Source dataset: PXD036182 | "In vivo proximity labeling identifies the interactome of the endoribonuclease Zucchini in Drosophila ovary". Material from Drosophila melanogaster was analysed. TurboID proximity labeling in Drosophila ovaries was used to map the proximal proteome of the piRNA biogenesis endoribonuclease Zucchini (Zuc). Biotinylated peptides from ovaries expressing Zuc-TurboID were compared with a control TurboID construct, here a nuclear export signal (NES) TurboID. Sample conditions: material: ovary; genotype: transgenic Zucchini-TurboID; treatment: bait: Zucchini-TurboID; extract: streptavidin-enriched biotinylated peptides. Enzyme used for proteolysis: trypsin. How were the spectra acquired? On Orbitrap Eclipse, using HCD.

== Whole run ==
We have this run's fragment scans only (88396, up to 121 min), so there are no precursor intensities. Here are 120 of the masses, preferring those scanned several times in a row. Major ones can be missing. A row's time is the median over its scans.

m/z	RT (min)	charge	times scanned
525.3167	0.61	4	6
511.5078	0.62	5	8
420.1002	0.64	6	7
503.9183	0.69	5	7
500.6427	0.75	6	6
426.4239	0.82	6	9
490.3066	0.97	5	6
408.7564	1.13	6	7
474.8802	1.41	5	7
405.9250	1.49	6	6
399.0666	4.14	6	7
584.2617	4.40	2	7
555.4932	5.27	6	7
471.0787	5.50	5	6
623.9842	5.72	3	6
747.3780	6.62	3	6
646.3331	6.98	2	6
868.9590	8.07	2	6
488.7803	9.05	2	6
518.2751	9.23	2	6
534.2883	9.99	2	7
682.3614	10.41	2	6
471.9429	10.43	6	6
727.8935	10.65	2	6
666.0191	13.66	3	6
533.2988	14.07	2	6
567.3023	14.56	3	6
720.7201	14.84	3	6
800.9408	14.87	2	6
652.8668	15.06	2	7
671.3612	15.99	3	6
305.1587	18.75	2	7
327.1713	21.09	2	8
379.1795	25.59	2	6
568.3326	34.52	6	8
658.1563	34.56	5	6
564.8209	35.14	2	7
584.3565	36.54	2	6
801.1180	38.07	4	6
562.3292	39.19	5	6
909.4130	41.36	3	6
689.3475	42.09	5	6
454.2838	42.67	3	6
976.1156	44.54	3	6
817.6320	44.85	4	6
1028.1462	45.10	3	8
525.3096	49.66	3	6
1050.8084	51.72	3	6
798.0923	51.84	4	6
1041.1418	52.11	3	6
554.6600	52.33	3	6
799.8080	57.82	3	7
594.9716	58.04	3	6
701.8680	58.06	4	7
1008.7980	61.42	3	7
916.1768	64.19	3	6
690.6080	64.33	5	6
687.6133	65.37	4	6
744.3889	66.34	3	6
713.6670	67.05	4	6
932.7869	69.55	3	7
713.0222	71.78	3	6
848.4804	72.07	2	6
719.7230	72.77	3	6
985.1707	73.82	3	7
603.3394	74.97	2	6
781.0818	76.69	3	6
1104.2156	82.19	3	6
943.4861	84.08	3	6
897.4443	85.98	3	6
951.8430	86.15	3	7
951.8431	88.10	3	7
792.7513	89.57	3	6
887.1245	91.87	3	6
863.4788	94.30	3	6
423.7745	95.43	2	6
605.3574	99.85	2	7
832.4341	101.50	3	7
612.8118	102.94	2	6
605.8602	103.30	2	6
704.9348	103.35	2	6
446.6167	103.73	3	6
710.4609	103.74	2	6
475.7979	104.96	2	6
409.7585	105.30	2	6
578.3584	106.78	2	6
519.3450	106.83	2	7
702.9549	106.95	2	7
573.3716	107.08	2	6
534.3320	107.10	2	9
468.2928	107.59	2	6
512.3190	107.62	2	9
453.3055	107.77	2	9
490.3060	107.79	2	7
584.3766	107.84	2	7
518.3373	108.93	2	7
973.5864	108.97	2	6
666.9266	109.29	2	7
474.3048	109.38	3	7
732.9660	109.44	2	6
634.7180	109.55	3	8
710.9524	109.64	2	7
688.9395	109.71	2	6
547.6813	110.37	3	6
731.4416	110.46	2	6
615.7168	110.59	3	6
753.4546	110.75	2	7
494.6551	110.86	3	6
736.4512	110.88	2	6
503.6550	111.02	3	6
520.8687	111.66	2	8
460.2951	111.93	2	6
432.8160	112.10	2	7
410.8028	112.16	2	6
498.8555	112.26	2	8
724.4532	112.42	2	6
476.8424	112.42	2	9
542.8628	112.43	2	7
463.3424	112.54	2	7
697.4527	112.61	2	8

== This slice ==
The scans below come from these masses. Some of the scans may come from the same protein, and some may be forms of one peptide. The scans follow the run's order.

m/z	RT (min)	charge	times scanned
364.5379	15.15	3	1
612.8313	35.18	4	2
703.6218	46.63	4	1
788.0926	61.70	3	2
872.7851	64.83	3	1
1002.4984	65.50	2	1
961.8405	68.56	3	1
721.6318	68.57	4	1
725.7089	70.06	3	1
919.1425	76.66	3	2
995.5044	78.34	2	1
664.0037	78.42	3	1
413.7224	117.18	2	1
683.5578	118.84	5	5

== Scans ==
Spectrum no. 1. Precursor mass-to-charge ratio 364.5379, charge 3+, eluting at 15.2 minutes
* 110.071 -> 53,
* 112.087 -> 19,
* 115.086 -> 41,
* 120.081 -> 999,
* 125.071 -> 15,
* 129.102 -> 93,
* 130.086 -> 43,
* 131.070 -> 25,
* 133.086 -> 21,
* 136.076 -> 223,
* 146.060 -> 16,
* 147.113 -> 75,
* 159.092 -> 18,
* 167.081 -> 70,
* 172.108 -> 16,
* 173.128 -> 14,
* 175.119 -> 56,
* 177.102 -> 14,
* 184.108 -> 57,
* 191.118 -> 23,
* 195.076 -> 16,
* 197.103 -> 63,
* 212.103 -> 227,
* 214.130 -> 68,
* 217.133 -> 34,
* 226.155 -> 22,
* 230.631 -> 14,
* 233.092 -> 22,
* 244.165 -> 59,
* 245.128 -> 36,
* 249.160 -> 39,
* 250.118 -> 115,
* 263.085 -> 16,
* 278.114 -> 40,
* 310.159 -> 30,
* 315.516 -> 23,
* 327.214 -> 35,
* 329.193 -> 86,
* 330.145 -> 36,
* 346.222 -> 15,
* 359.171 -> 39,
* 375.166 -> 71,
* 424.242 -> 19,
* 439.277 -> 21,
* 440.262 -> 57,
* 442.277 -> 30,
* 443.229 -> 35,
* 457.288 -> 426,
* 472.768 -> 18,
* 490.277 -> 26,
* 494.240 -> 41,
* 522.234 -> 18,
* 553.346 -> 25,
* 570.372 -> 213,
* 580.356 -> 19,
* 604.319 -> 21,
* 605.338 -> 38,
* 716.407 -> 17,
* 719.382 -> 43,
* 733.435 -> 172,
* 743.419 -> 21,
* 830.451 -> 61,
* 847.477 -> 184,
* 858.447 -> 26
What it could be:
- FPNYIGRPK, 0.99
Protein: Actin-related protein 1 (Arp1, P45889)
Ion assignments: 120.081 [immonium F], 457.288 [y4], 212.103 [PN internal], 136.076 [immonium Y], 570.372 [y5], 847.477 [y7], 733.435 [y6], 250.118 [NY-28 internal], 129.102 [y1-18], 147.113 [y1], 375.166 [PNY internal], 214.130 [GR internal], 830.451 [y7-17], 244.165 [y2], 440.262 [y4-17], 184.108 [PN-28 internal], 130.086 [y1-17], 494.240 [a4], 278.114 [NY internal], 359.171 [b3], 245.128 [b2], 327.214 [IGR internal], 217.133 [a2], 490.277 [YIGR internal], 553.346 [y5-17], 315.516 [y8^3], 226.155 [y2-18], 439.277 [y4-18], 112.087 [immonium R-17], 424.242 [y7^2], 472.768 [y8^2], 522.234 [b4], 716.407 [y6-17]

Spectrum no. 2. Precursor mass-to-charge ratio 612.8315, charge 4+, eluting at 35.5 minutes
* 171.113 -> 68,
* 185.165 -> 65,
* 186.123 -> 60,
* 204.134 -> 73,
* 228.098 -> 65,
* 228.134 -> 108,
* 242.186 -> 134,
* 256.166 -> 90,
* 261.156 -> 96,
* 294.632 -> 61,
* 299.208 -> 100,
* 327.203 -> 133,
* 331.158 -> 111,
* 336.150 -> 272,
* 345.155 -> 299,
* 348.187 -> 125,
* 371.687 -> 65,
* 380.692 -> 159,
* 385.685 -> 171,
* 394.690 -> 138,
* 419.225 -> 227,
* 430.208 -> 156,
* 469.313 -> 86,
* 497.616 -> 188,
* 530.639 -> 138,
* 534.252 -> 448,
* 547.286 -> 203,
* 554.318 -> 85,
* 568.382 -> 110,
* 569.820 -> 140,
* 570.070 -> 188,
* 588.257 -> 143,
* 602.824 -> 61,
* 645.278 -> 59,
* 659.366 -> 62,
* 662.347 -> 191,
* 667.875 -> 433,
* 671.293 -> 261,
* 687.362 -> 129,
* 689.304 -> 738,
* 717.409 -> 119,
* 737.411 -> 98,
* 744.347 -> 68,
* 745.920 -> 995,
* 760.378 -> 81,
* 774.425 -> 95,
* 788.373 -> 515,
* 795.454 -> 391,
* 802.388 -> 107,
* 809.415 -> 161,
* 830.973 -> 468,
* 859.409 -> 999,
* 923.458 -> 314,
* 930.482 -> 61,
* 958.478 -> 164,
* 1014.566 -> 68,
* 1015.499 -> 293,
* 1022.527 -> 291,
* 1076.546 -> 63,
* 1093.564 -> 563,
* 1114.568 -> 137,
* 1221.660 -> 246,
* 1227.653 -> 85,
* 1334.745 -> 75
What it could be:
- MEPVMSLALAAHGPPSILEPLFK, 0.60
Protein: Muscarinic acetylcholine receptor DM1 (mAChR-A, P16395), if the peptide is right
Ion assignments: 859.409 [b8], 788.373 [b7], 830.973 [y16^2], 667.875 [y12^2], 795.454 [y15^2], 588.257 [b5], 530.639 [y15^3], 1114.568 [b11], 327.203 [ALAA internal], 256.166 [ALA internal], 554.318 [y16^3], 1334.745 [y12], 204.134 [y3^2], 659.366 [y12-17^2]

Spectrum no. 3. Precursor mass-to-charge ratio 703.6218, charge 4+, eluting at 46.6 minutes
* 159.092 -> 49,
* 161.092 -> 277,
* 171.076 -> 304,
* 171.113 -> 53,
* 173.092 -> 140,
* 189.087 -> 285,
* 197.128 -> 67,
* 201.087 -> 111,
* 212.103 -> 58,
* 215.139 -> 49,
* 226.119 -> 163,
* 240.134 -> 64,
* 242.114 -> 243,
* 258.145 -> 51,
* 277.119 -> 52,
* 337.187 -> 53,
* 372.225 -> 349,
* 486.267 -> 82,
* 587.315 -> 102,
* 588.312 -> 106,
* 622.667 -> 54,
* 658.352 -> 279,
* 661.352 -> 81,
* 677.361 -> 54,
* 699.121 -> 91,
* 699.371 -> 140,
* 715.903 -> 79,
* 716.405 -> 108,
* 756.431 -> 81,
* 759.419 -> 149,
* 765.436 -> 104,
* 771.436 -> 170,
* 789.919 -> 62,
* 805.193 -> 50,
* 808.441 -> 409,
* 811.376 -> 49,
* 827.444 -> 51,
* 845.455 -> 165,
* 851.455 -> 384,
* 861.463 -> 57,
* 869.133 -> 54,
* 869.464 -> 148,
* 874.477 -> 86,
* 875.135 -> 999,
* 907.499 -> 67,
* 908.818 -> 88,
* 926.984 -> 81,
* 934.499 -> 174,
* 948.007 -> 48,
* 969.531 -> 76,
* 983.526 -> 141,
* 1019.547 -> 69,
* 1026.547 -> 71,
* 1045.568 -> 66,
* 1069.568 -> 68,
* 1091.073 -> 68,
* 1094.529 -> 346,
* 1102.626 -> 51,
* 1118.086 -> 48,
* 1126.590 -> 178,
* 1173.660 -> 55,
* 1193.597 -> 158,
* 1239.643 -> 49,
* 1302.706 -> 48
What it could be:
- STAEFEIVRSIKEKVC[Carbamidomethyl]YLATNPQK, 0.99
Protein: Actin-related protein 1 (Arp1, P45889)
Ion assignments: 875.135 [y22^3], 808.441 [y20^3], 851.455 [y21^3], 372.225 [y3], 1094.529 [y9], 171.076 [b2-18], 189.087 [b2], 658.352 [y6], 161.092 [a2], 242.114 [b3-18], 934.499 [y8], 771.436 [y7], 226.119 [PQ internal], 1193.597 [y10], 759.419 [y19^3], 173.092 [TA internal], 699.371 [p-17^4], 201.087 [AE internal], 716.405 [y18^3], 587.315 [y5], 699.121 [p-18^4], 908.818 [y23^3], 486.267 [y4], 661.352 [y11^2], 789.919 [y13^2], 212.103 [NP internal], 277.119 [EF internal], 258.145 [y2-17]

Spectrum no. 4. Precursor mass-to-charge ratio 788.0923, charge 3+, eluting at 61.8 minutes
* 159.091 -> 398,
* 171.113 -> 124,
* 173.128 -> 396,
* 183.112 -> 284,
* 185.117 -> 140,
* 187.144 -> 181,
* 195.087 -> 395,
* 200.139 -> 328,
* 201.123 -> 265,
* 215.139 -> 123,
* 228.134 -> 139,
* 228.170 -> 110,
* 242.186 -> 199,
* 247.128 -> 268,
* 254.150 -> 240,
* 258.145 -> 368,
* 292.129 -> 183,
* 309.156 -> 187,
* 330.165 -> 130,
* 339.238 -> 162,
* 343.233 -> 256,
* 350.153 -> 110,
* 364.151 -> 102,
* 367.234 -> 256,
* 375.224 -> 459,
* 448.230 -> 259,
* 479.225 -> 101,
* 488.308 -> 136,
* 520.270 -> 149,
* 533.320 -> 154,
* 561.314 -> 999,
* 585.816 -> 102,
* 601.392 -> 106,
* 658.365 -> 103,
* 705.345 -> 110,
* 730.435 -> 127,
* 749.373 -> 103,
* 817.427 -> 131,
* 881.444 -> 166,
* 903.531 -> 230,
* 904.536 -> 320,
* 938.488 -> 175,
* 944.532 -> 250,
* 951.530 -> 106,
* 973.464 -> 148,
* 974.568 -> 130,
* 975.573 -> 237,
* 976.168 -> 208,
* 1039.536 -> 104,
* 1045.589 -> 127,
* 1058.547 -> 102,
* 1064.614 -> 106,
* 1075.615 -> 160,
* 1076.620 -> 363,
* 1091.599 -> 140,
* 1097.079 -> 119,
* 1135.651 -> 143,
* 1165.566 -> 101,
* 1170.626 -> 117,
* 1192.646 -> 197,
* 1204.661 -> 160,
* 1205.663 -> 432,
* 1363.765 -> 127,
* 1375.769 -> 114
What it could be:
- GHPGVIPPNSTLTFDVELLKVE, 0.99
Protein: Peptidyl-prolyl cis-trans isomerase Fkbp12 (Fkbp12, P48375)
Ion assignments: 561.314 [b6], 375.224 [y3], 195.087 [b2], 247.128 [y2], 448.230 [b5], 367.234 [PGVI internal], 944.532 [y8], 254.150 [PGV internal], 1192.646 [y10], 309.156 [PPN internal], 938.488 [b10-18], 881.444 [b17^2], 533.320 [a6], 520.270 [b11-18^2], 1091.599 [y9], 488.308 [y4], 730.435 [y6], 1170.626 [b12], 601.392 [y5], 1039.536 [b11-18], 658.365 [b7], 364.151 [TFD internal], 585.816 [b12^2]

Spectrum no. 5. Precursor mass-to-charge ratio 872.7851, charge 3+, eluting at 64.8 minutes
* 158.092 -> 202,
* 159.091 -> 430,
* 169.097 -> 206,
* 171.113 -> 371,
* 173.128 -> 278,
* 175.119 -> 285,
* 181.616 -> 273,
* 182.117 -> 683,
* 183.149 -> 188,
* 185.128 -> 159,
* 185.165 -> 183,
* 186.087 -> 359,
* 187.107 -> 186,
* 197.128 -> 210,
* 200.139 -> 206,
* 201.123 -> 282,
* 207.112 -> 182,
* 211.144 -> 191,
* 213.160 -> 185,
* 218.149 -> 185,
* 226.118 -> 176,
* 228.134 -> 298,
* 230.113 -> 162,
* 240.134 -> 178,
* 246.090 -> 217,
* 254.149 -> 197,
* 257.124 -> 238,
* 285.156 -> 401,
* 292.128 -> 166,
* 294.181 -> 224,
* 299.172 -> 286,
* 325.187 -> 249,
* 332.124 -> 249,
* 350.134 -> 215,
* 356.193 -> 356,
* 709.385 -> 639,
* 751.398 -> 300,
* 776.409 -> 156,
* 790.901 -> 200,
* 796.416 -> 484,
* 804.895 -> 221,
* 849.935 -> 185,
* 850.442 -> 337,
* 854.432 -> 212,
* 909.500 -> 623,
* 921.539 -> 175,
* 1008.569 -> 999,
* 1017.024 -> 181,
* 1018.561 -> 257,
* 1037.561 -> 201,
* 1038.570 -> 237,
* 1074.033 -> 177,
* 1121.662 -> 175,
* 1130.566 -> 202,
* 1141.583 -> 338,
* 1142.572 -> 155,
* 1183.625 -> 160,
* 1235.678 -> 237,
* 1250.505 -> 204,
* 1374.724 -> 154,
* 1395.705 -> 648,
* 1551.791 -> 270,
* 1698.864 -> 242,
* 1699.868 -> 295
What it could be:
- SDMDLRKMLYQNIVLSGGSTLFK, 0.90
Protein: Actin-related protein 1 (Arp1, P45889)
Ion assignments: 1008.569 [y10], 709.385 [y7], 909.500 [y9], 796.416 [y8], 356.193 [QNI internal], 294.181 [y2], 804.895 [b13^2], 854.432 [b14^2], 1121.662 [y11]

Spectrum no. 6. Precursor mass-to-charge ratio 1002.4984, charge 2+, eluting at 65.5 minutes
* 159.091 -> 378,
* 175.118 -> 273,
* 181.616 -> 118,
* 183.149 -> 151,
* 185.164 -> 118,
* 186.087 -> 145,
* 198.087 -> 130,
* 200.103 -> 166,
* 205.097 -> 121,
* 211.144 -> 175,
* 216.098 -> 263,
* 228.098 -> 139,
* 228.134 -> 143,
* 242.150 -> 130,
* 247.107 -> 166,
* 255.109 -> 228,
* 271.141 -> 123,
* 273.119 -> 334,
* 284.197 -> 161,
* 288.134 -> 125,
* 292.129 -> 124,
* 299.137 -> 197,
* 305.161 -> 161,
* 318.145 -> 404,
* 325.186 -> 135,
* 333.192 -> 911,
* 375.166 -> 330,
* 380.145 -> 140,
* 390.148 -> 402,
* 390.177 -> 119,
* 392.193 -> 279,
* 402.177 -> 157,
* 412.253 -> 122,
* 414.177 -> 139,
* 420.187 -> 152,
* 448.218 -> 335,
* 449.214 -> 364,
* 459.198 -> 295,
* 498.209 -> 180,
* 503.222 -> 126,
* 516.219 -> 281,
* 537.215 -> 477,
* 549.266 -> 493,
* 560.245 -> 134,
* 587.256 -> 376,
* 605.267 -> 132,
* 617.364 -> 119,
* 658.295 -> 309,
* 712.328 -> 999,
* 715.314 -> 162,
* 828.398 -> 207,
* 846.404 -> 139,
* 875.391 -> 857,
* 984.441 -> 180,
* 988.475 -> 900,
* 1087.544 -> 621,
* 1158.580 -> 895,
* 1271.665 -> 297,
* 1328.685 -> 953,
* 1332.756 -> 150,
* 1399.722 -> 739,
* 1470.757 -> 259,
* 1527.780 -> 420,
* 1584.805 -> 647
What it could be:
- SGAGFGGAAGLAVLYYTDWK, 0.99
Protein: GEO11443p1 (UQCR-6.4, Q500Y7)
Ion assignments: 712.328 [y5], 1328.685 [y11], 333.192 [y2], 988.475 [y7], 1158.580 [y9], 875.391 [y6], 1399.722 [y12], 1584.805 [y15], 1087.544 [y8], 549.266 [y4], 1527.780 [y14], 159.091 [immonium W], 587.256 [b8-18], 448.218 [y3], 273.119 [b4], 658.295 [b9-18], 1271.665 [y10], 459.198 [b6-18], 516.219 [b7-18], 392.193 [a5], 216.098 [b3], 1470.757 [y13], 255.109 [b4-18], 828.398 [b11-18], 200.103 [GAA internal], 715.314 [b10-18], 284.197 [LAV internal], 402.177 [b5-18], 420.187 [b5], 186.087 [GAG internal], 380.145 [YTD internal], 846.404 [b11], 605.267 [b8], 242.150 [AGL internal], 198.087 [b3-18], 205.097 [GF internal]

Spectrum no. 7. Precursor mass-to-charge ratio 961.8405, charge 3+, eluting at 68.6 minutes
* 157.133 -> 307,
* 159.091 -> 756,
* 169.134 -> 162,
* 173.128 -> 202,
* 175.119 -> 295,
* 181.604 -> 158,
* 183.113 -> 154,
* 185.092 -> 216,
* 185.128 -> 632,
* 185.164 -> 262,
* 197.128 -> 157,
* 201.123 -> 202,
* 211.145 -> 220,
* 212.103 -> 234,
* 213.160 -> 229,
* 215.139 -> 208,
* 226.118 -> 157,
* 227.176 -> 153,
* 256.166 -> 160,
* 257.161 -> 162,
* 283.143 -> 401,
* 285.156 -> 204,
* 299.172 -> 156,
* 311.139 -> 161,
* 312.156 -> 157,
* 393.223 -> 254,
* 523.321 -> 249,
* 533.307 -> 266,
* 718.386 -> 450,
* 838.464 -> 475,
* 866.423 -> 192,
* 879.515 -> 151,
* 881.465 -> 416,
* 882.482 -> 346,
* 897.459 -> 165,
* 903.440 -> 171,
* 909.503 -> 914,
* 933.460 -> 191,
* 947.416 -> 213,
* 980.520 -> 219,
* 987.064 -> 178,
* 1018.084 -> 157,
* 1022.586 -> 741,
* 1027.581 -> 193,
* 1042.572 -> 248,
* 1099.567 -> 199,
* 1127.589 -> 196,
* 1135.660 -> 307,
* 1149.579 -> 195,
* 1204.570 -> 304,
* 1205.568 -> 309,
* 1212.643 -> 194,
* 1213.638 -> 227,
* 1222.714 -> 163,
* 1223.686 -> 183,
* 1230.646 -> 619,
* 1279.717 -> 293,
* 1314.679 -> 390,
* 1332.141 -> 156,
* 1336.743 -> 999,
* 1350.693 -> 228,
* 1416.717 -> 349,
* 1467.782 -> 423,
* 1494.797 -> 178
What it could be:
- IAAPQERLYSTWMGGSILASLDTFKK, 0.99
Protein: Actin-related protein 1 (Arp1, P45889)
Ion assignments: 1336.743 [y13], 909.503 [y8], 159.091 [immonium W], 1022.586 [y9], 185.128 [b2], 1230.646 [b11], 838.464 [y7], 1467.782 [y14], 1314.679 [y23^2], 1416.717 [b12], 157.133 [a2], 1135.660 [y10], 1279.717 [y12], 523.321 [y4], 1042.572 [b9], 1213.638 [b11-17], 173.128 [SI-28 internal], 201.123 [SI internal], 1212.643 [b11-18], 866.423 [b16-17^2], 1222.714 [y11], 256.166 [b3], 226.118 [PQ internal], 183.113 [SI-18 internal], 227.176 [IL internal], 879.515 [b8]

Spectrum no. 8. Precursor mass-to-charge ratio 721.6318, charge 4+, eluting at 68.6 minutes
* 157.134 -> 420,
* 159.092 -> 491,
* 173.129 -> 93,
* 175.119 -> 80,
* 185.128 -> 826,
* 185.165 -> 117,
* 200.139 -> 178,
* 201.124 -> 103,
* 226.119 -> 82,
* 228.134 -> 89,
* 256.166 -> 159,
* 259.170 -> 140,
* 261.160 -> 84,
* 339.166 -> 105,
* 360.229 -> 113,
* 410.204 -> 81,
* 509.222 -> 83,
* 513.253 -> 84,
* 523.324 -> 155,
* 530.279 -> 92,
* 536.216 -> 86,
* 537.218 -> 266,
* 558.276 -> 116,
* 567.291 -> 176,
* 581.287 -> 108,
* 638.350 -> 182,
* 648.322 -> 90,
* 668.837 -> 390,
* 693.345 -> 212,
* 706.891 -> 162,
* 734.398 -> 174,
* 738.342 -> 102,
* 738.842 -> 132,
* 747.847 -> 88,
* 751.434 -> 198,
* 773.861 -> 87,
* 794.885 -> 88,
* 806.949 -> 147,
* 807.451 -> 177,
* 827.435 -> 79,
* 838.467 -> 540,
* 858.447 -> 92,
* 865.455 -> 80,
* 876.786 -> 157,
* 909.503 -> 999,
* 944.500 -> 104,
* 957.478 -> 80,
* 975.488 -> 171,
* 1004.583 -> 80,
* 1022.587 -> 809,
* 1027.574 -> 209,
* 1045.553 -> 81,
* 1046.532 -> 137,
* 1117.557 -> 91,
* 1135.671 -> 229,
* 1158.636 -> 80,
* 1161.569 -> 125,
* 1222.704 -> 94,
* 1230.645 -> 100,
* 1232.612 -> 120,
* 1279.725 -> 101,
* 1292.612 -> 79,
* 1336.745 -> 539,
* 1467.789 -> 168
The same neutral mass as scan 7, in a different charge state and at about the same time. The peaks in common include scan 7's y7, y8, y9, y10, y11, y12, y13 and y14.
What it could be:
- IAAPQERLYSTWMGGSILASLDTFKK, 0.99
Protein: Actin-related protein 1 (Arp1, P45889)
Ion assignments: 909.503 [y8], 185.128 [b2], 1022.587 [y9], 838.467 [y7], 1336.745 [y13], 159.092 [immonium W], 157.134 [a2], 1135.671 [y10], 751.434 [y6], 638.350 [y5], 734.398 [y14^2], 1467.789 [y14], 256.166 [b3], 876.786 [y23^3], 523.324 [y4], 201.124 [SI internal], 1279.725 [y12], 1230.645 [b11], 1222.704 [y11], 173.129 [SI-28 internal], 226.119 [PQ internal], 1004.583 [y9-18], 827.435 [y15^2]
Likely co-fragmented peptide: KLC[Carbamidomethyl]VLGLC[Carbamidomethyl]TLISLGEAKPQVLSEVAGK, 4+, precursor 721.66. Ions: 944.500 [b8], 1027.574 [y10], 1045.553 [b9], 1158.636 [b10]

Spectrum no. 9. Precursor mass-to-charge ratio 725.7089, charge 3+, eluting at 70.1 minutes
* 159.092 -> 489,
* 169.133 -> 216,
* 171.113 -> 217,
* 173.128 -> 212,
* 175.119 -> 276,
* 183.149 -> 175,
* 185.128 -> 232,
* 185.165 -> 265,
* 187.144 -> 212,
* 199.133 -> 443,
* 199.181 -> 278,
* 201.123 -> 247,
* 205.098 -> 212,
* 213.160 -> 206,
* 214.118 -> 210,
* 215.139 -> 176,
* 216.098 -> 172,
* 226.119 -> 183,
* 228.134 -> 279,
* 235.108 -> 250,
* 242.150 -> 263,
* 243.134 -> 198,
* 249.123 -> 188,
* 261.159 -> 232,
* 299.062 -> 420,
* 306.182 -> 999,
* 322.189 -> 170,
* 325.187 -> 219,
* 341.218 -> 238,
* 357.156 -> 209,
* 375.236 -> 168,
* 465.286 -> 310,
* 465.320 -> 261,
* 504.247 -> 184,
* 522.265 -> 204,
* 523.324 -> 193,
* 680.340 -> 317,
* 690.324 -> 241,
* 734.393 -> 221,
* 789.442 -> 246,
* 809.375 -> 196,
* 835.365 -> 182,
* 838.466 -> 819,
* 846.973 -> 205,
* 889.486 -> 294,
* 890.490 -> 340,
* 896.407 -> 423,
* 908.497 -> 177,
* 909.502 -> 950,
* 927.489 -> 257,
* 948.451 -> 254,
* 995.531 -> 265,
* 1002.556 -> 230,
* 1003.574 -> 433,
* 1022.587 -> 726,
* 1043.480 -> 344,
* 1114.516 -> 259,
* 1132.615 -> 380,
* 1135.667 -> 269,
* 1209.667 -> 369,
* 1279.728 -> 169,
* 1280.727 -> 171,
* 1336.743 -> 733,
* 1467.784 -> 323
Compared with scan 8, this peptide measures about 708.39 Da lighter. Shared peaks include that scan's y7, y8, y9, y10, y12, y13, y14 and y14^2.
What it could be:
- [Carbamidomethyl]-LYSTWMGGSILASLDTFKK, 0.90
Protein: Actin-related protein 1 (Arp1, P45889)
Ion assignments: 306.182 [a2], 909.502 [y8], 838.466 [y7], 1336.743 [y13], 1022.587 [y9], 159.092 [immonium W], 896.407 [b7], 1467.784 [y14], 1135.667 [y10], 690.324 [b5-18], 734.393 [y14^2], 171.113 [b1], 523.324 [y4], 504.247 [b4-18], 1280.727 [y12 isotope], 1279.728 [y12]

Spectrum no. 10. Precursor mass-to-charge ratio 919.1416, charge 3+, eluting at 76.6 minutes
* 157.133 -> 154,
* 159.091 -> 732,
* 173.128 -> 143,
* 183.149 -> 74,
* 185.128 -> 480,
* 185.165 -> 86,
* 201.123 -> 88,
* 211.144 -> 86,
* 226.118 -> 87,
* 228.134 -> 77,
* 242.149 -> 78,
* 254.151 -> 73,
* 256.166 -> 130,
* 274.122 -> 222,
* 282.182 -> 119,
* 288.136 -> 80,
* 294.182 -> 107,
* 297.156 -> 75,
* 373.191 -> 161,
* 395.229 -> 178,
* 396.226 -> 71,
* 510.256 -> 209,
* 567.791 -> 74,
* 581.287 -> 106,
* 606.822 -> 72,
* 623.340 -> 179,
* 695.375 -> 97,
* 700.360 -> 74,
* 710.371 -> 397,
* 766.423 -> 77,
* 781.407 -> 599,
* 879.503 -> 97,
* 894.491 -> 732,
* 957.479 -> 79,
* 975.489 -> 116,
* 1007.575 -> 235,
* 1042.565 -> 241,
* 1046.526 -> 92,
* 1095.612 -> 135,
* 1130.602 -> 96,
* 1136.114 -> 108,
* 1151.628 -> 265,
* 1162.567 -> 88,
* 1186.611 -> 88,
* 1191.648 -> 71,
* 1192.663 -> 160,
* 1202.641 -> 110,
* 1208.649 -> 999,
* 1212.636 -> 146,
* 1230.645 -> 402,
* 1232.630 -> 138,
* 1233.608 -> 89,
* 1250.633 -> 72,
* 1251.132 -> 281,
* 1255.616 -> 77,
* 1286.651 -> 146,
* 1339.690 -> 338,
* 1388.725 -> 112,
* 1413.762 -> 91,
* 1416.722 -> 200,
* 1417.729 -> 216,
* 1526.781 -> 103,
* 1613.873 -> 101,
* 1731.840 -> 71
Relative to scan 8, this peptide measures about 128.10 Da lighter. Shared peaks include scan 8's b2, b3 and b11. Shifted by that mass: scan 8's y4 to 395.229 (y3 here), y5 to 510.256 (y4 here), y6 to 623.340 (y5 here), y7 to 710.371 (y6 here), y8 to 781.407 (y7 here).
What it could be:
- IAAPQERLYSTWMGGSILASLDTFK, 0.99
Protein: Actin-related protein 1 (Arp1, P45889)
Ion assignments: 1208.649 [y12], 894.491 [y8], 159.091 [immonium W], 781.407 [y7], 185.128 [b2], 1230.645 [b11], 710.371 [y6], 1339.690 [y13], 1151.628 [y11], 1042.565 [b9], 1007.575 [y9], 1417.729 [b12 isotope], 510.256 [y4], 1416.722 [b12], 623.340 [y5], 395.229 [y3], 157.133 [a2], 1212.636 [b11-18], 173.128 [SI-28 internal], 256.166 [b3], 1388.725 [a12], 294.182 [y2], 879.503 [b8], 201.123 [SI internal], 226.118 [PQ internal], 288.136 [TW internal], 766.423 [b7], 297.156 [APQ internal], 606.822 [b11-18^2], 1250.633 [y22^2]

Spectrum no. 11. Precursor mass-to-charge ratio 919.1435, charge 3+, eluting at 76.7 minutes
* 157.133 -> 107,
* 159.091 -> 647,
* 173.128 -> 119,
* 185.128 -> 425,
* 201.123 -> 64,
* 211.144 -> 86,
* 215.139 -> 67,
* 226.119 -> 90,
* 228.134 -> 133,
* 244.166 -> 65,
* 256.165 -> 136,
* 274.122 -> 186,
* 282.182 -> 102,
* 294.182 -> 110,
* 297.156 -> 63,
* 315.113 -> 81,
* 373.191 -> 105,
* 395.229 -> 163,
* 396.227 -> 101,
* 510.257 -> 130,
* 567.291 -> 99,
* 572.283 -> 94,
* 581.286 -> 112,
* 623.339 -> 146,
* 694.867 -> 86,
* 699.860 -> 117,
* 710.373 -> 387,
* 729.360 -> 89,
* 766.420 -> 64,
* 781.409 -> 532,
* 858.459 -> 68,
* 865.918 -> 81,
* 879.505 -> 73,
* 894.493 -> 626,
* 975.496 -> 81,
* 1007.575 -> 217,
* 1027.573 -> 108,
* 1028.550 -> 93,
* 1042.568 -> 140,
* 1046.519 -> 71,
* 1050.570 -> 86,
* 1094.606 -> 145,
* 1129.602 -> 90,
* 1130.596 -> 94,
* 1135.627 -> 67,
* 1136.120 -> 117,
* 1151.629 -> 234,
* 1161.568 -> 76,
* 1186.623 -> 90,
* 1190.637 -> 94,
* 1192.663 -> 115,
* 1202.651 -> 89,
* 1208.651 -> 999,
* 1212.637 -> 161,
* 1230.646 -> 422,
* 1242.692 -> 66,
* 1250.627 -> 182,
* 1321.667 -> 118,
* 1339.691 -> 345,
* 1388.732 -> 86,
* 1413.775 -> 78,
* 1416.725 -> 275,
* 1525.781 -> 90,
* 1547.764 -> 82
The same precursor as scan 10 and at about the same time. The peaks in common include scan 10's y6, y7, y8, y9, y11, y12, y13 and y22^2.
What it could be:
- IAAPQERLYSTWMGGSILASLDTFK, 0.99
Protein: Actin-related protein 1 (Arp1, P45889)
Ion assignments: 1208.651 [y12], 159.091 [immonium W], 894.493 [y8], 781.409 [y7], 185.128 [b2], 1230.646 [b11], 710.373 [y6], 1339.691 [y13], 1416.725 [b12], 1151.629 [y11], 1007.575 [y9], 1250.627 [y22^2], 395.229 [y3], 1212.637 [b11-18], 623.339 [y5], 1094.606 [y10], 1042.568 [b9], 256.165 [b3], 510.257 [y4], 173.128 [SI-28 internal], 1321.667 [y24^2], 699.860 [b12-18^2], 294.182 [y2], 157.133 [a2], 1130.596 [b10 isotope], 1190.637 [y12-18], 1525.781 [y14], 226.119 [PQ internal], 1129.602 [b10], 1202.651 [a11], 1388.732 [a12], 1547.764 [b13], 865.918 [b16-18^2], 879.505 [b8], 201.123 [SI internal], 766.420 [b7], 297.156 [APQ internal]

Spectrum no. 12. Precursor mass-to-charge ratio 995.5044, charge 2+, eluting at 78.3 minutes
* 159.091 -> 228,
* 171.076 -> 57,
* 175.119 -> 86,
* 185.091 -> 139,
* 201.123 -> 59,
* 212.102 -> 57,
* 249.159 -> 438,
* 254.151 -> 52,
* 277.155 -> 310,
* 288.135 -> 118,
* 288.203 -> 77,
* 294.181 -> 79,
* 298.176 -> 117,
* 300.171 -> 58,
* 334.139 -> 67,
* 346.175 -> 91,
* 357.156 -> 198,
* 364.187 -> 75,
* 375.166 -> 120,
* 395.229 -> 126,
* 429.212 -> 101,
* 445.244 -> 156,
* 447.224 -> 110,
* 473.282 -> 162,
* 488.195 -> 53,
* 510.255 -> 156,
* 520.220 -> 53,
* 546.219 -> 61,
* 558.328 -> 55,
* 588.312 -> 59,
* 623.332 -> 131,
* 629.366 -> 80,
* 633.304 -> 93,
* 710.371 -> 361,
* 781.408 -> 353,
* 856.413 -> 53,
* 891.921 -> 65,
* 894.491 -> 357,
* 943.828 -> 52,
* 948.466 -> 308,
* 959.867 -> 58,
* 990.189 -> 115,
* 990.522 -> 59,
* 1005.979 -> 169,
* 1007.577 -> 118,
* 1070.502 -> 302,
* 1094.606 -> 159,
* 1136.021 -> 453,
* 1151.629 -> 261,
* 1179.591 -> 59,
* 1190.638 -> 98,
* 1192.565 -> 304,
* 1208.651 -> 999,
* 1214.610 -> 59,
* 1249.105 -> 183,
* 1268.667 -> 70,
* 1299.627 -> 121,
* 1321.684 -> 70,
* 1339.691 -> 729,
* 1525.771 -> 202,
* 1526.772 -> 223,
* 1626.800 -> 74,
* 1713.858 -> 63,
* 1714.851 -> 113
Compared with scan 10, the neutral mass is about 765.41 Da lighter. Shared peaks include scan 10's y4, y6, y7, y8, y9, y11, y12 and y13. Shifted by that mass: scan 10's b9 to 277.155 (b2 here).
What it could be:
- LYSTWMGGSILASLDTFK, 0.99
Protein: Actin-related protein 1 (Arp1, P45889)
Ion assignments: 1208.651 [y12], 1339.691 [y13], 249.159 [a2], 710.371 [y6], 894.491 [y8], 781.408 [y7], 277.155 [b2], 1151.629 [y11], 159.091 [immonium W], 1526.772 [y14 isotope], 1525.771 [y14], 357.156 [STW-18 internal], 1094.606 [y10], 510.255 [y4], 395.229 [y3], 375.166 [STW internal], 288.135 [TW internal], 1007.577 [y9], 1714.851 [y16 isotope], 447.224 [b4-18], 1190.638 [y12-18], 633.304 [b5-18], 346.175 [b3-18], 294.181 [y2], 364.187 [b3], 1321.684 [y13-18], 1713.858 [y16], 201.123 [SI internal]

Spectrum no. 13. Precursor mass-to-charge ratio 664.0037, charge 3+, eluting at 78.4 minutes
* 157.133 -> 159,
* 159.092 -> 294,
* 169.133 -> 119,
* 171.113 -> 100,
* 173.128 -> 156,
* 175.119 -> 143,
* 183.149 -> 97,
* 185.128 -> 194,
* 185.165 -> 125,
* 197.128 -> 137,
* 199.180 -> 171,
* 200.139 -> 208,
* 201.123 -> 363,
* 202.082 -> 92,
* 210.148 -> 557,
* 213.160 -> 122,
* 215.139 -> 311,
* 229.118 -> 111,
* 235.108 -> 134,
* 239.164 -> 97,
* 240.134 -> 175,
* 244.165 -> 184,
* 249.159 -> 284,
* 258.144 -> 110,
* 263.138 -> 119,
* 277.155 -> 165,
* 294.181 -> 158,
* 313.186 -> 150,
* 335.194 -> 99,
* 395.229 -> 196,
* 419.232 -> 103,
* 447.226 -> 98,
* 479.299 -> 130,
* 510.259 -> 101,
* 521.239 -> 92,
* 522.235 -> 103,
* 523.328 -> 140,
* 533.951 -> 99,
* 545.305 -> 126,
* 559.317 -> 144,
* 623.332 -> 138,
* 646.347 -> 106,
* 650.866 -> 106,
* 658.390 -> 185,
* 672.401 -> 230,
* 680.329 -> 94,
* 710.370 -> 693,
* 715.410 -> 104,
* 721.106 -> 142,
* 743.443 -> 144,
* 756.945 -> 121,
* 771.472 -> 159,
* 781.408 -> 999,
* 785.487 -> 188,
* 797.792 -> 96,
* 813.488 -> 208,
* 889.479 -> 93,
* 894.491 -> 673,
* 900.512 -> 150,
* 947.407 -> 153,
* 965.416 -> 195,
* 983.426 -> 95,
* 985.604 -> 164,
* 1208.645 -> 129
Same neutral mass as scan 12, at another charge and at about the same time. Recurring here: scan 12's b2, y2, y3, y4, y6, y7, y8 and y12.
What it could be:
- LYSTWMGGSILASLDTFK, 0.99
Protein: Actin-related protein 1 (Arp1, P45889)
Ion assignments: 781.408 [y7], 710.370 [y6], 894.491 [y8], 159.092 [immonium W], 249.159 [a2], 395.229 [y3], 965.416 [b9-18], 240.134 [GSI-18 internal], 277.155 [b2], 294.181 [y2], 623.332 [y5], 1208.645 [y12], 258.144 [GSI internal], 510.259 [y4], 447.226 [b4-18], 983.426 [b9], 202.082 [GGS internal]
Likely co-fragmented peptide: GGKIGLFGGAGVGKTVLIMELINNVAK, 4+, precursor 664.89. Ions: 545.305 [y5], 658.390 [y6], 771.472 [y7], 900.512 [y8]

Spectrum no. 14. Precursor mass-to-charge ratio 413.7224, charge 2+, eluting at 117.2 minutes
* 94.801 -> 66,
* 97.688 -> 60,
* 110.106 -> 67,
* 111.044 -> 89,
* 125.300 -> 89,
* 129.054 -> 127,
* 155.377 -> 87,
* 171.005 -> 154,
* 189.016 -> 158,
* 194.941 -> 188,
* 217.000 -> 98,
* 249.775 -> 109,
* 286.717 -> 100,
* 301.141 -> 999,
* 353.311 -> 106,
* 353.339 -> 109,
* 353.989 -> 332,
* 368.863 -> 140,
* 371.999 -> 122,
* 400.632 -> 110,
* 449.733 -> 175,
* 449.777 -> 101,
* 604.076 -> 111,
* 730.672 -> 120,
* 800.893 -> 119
What it could be: no peptide assigned

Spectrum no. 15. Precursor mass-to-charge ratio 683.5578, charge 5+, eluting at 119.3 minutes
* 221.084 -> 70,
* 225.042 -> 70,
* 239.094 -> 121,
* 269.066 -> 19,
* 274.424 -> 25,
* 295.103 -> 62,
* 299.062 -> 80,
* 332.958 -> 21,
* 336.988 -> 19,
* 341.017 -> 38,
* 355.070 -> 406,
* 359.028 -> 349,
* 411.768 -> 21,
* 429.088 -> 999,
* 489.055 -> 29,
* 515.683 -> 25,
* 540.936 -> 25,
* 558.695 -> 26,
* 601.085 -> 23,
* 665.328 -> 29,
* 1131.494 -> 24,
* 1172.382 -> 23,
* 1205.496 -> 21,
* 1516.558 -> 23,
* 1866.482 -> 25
What it could be: not identified

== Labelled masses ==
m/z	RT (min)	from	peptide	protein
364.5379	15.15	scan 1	FPNYIGRPK	Arp1
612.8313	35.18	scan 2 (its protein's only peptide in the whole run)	MEPVMSLALAAHGPPSILEPLFK (uncertain)	mAChR-A, if the peptide is right (rests on one peptide)
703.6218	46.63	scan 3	STAEFEIVRSIKEKVC[Carbamidomethyl]YLATNPQK	Arp1
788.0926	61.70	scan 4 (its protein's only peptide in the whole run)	GHPGVIPPNSTLTFDVELLKVE	Fkbp12 (rests on one peptide)
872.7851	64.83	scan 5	SDMDLRKMLYQNIVLSGGSTLFK	Arp1
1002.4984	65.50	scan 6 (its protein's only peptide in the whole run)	SGAGFGGAAGLAVLYYTDWK	UQCR-6.4 (rests on one peptide)
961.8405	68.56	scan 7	IAAPQERLYSTWMGGSILASLDTFKK	Arp1
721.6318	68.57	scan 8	IAAPQERLYSTWMGGSILASLDTFKK	Arp1
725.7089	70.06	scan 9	[Carbamidomethyl]-LYSTWMGGSILASLDTFKK	Arp1
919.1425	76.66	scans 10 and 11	IAAPQERLYSTWMGGSILASLDTFK	Arp1
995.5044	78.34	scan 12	LYSTWMGGSILASLDTFK	Arp1
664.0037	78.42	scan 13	LYSTWMGGSILASLDTFK	Arp1
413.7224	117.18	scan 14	unassigned	-
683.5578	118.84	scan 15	unassigned	-

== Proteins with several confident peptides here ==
- Scans 1, 3, 5, 7, 8, 9, 10, 11, 12 and 13: 7 peptides of Actin-related protein 1 (Arp1, P45889). These scans cover residues 35-43, 207-230, 286-308 and 330-355 of its 376 residues.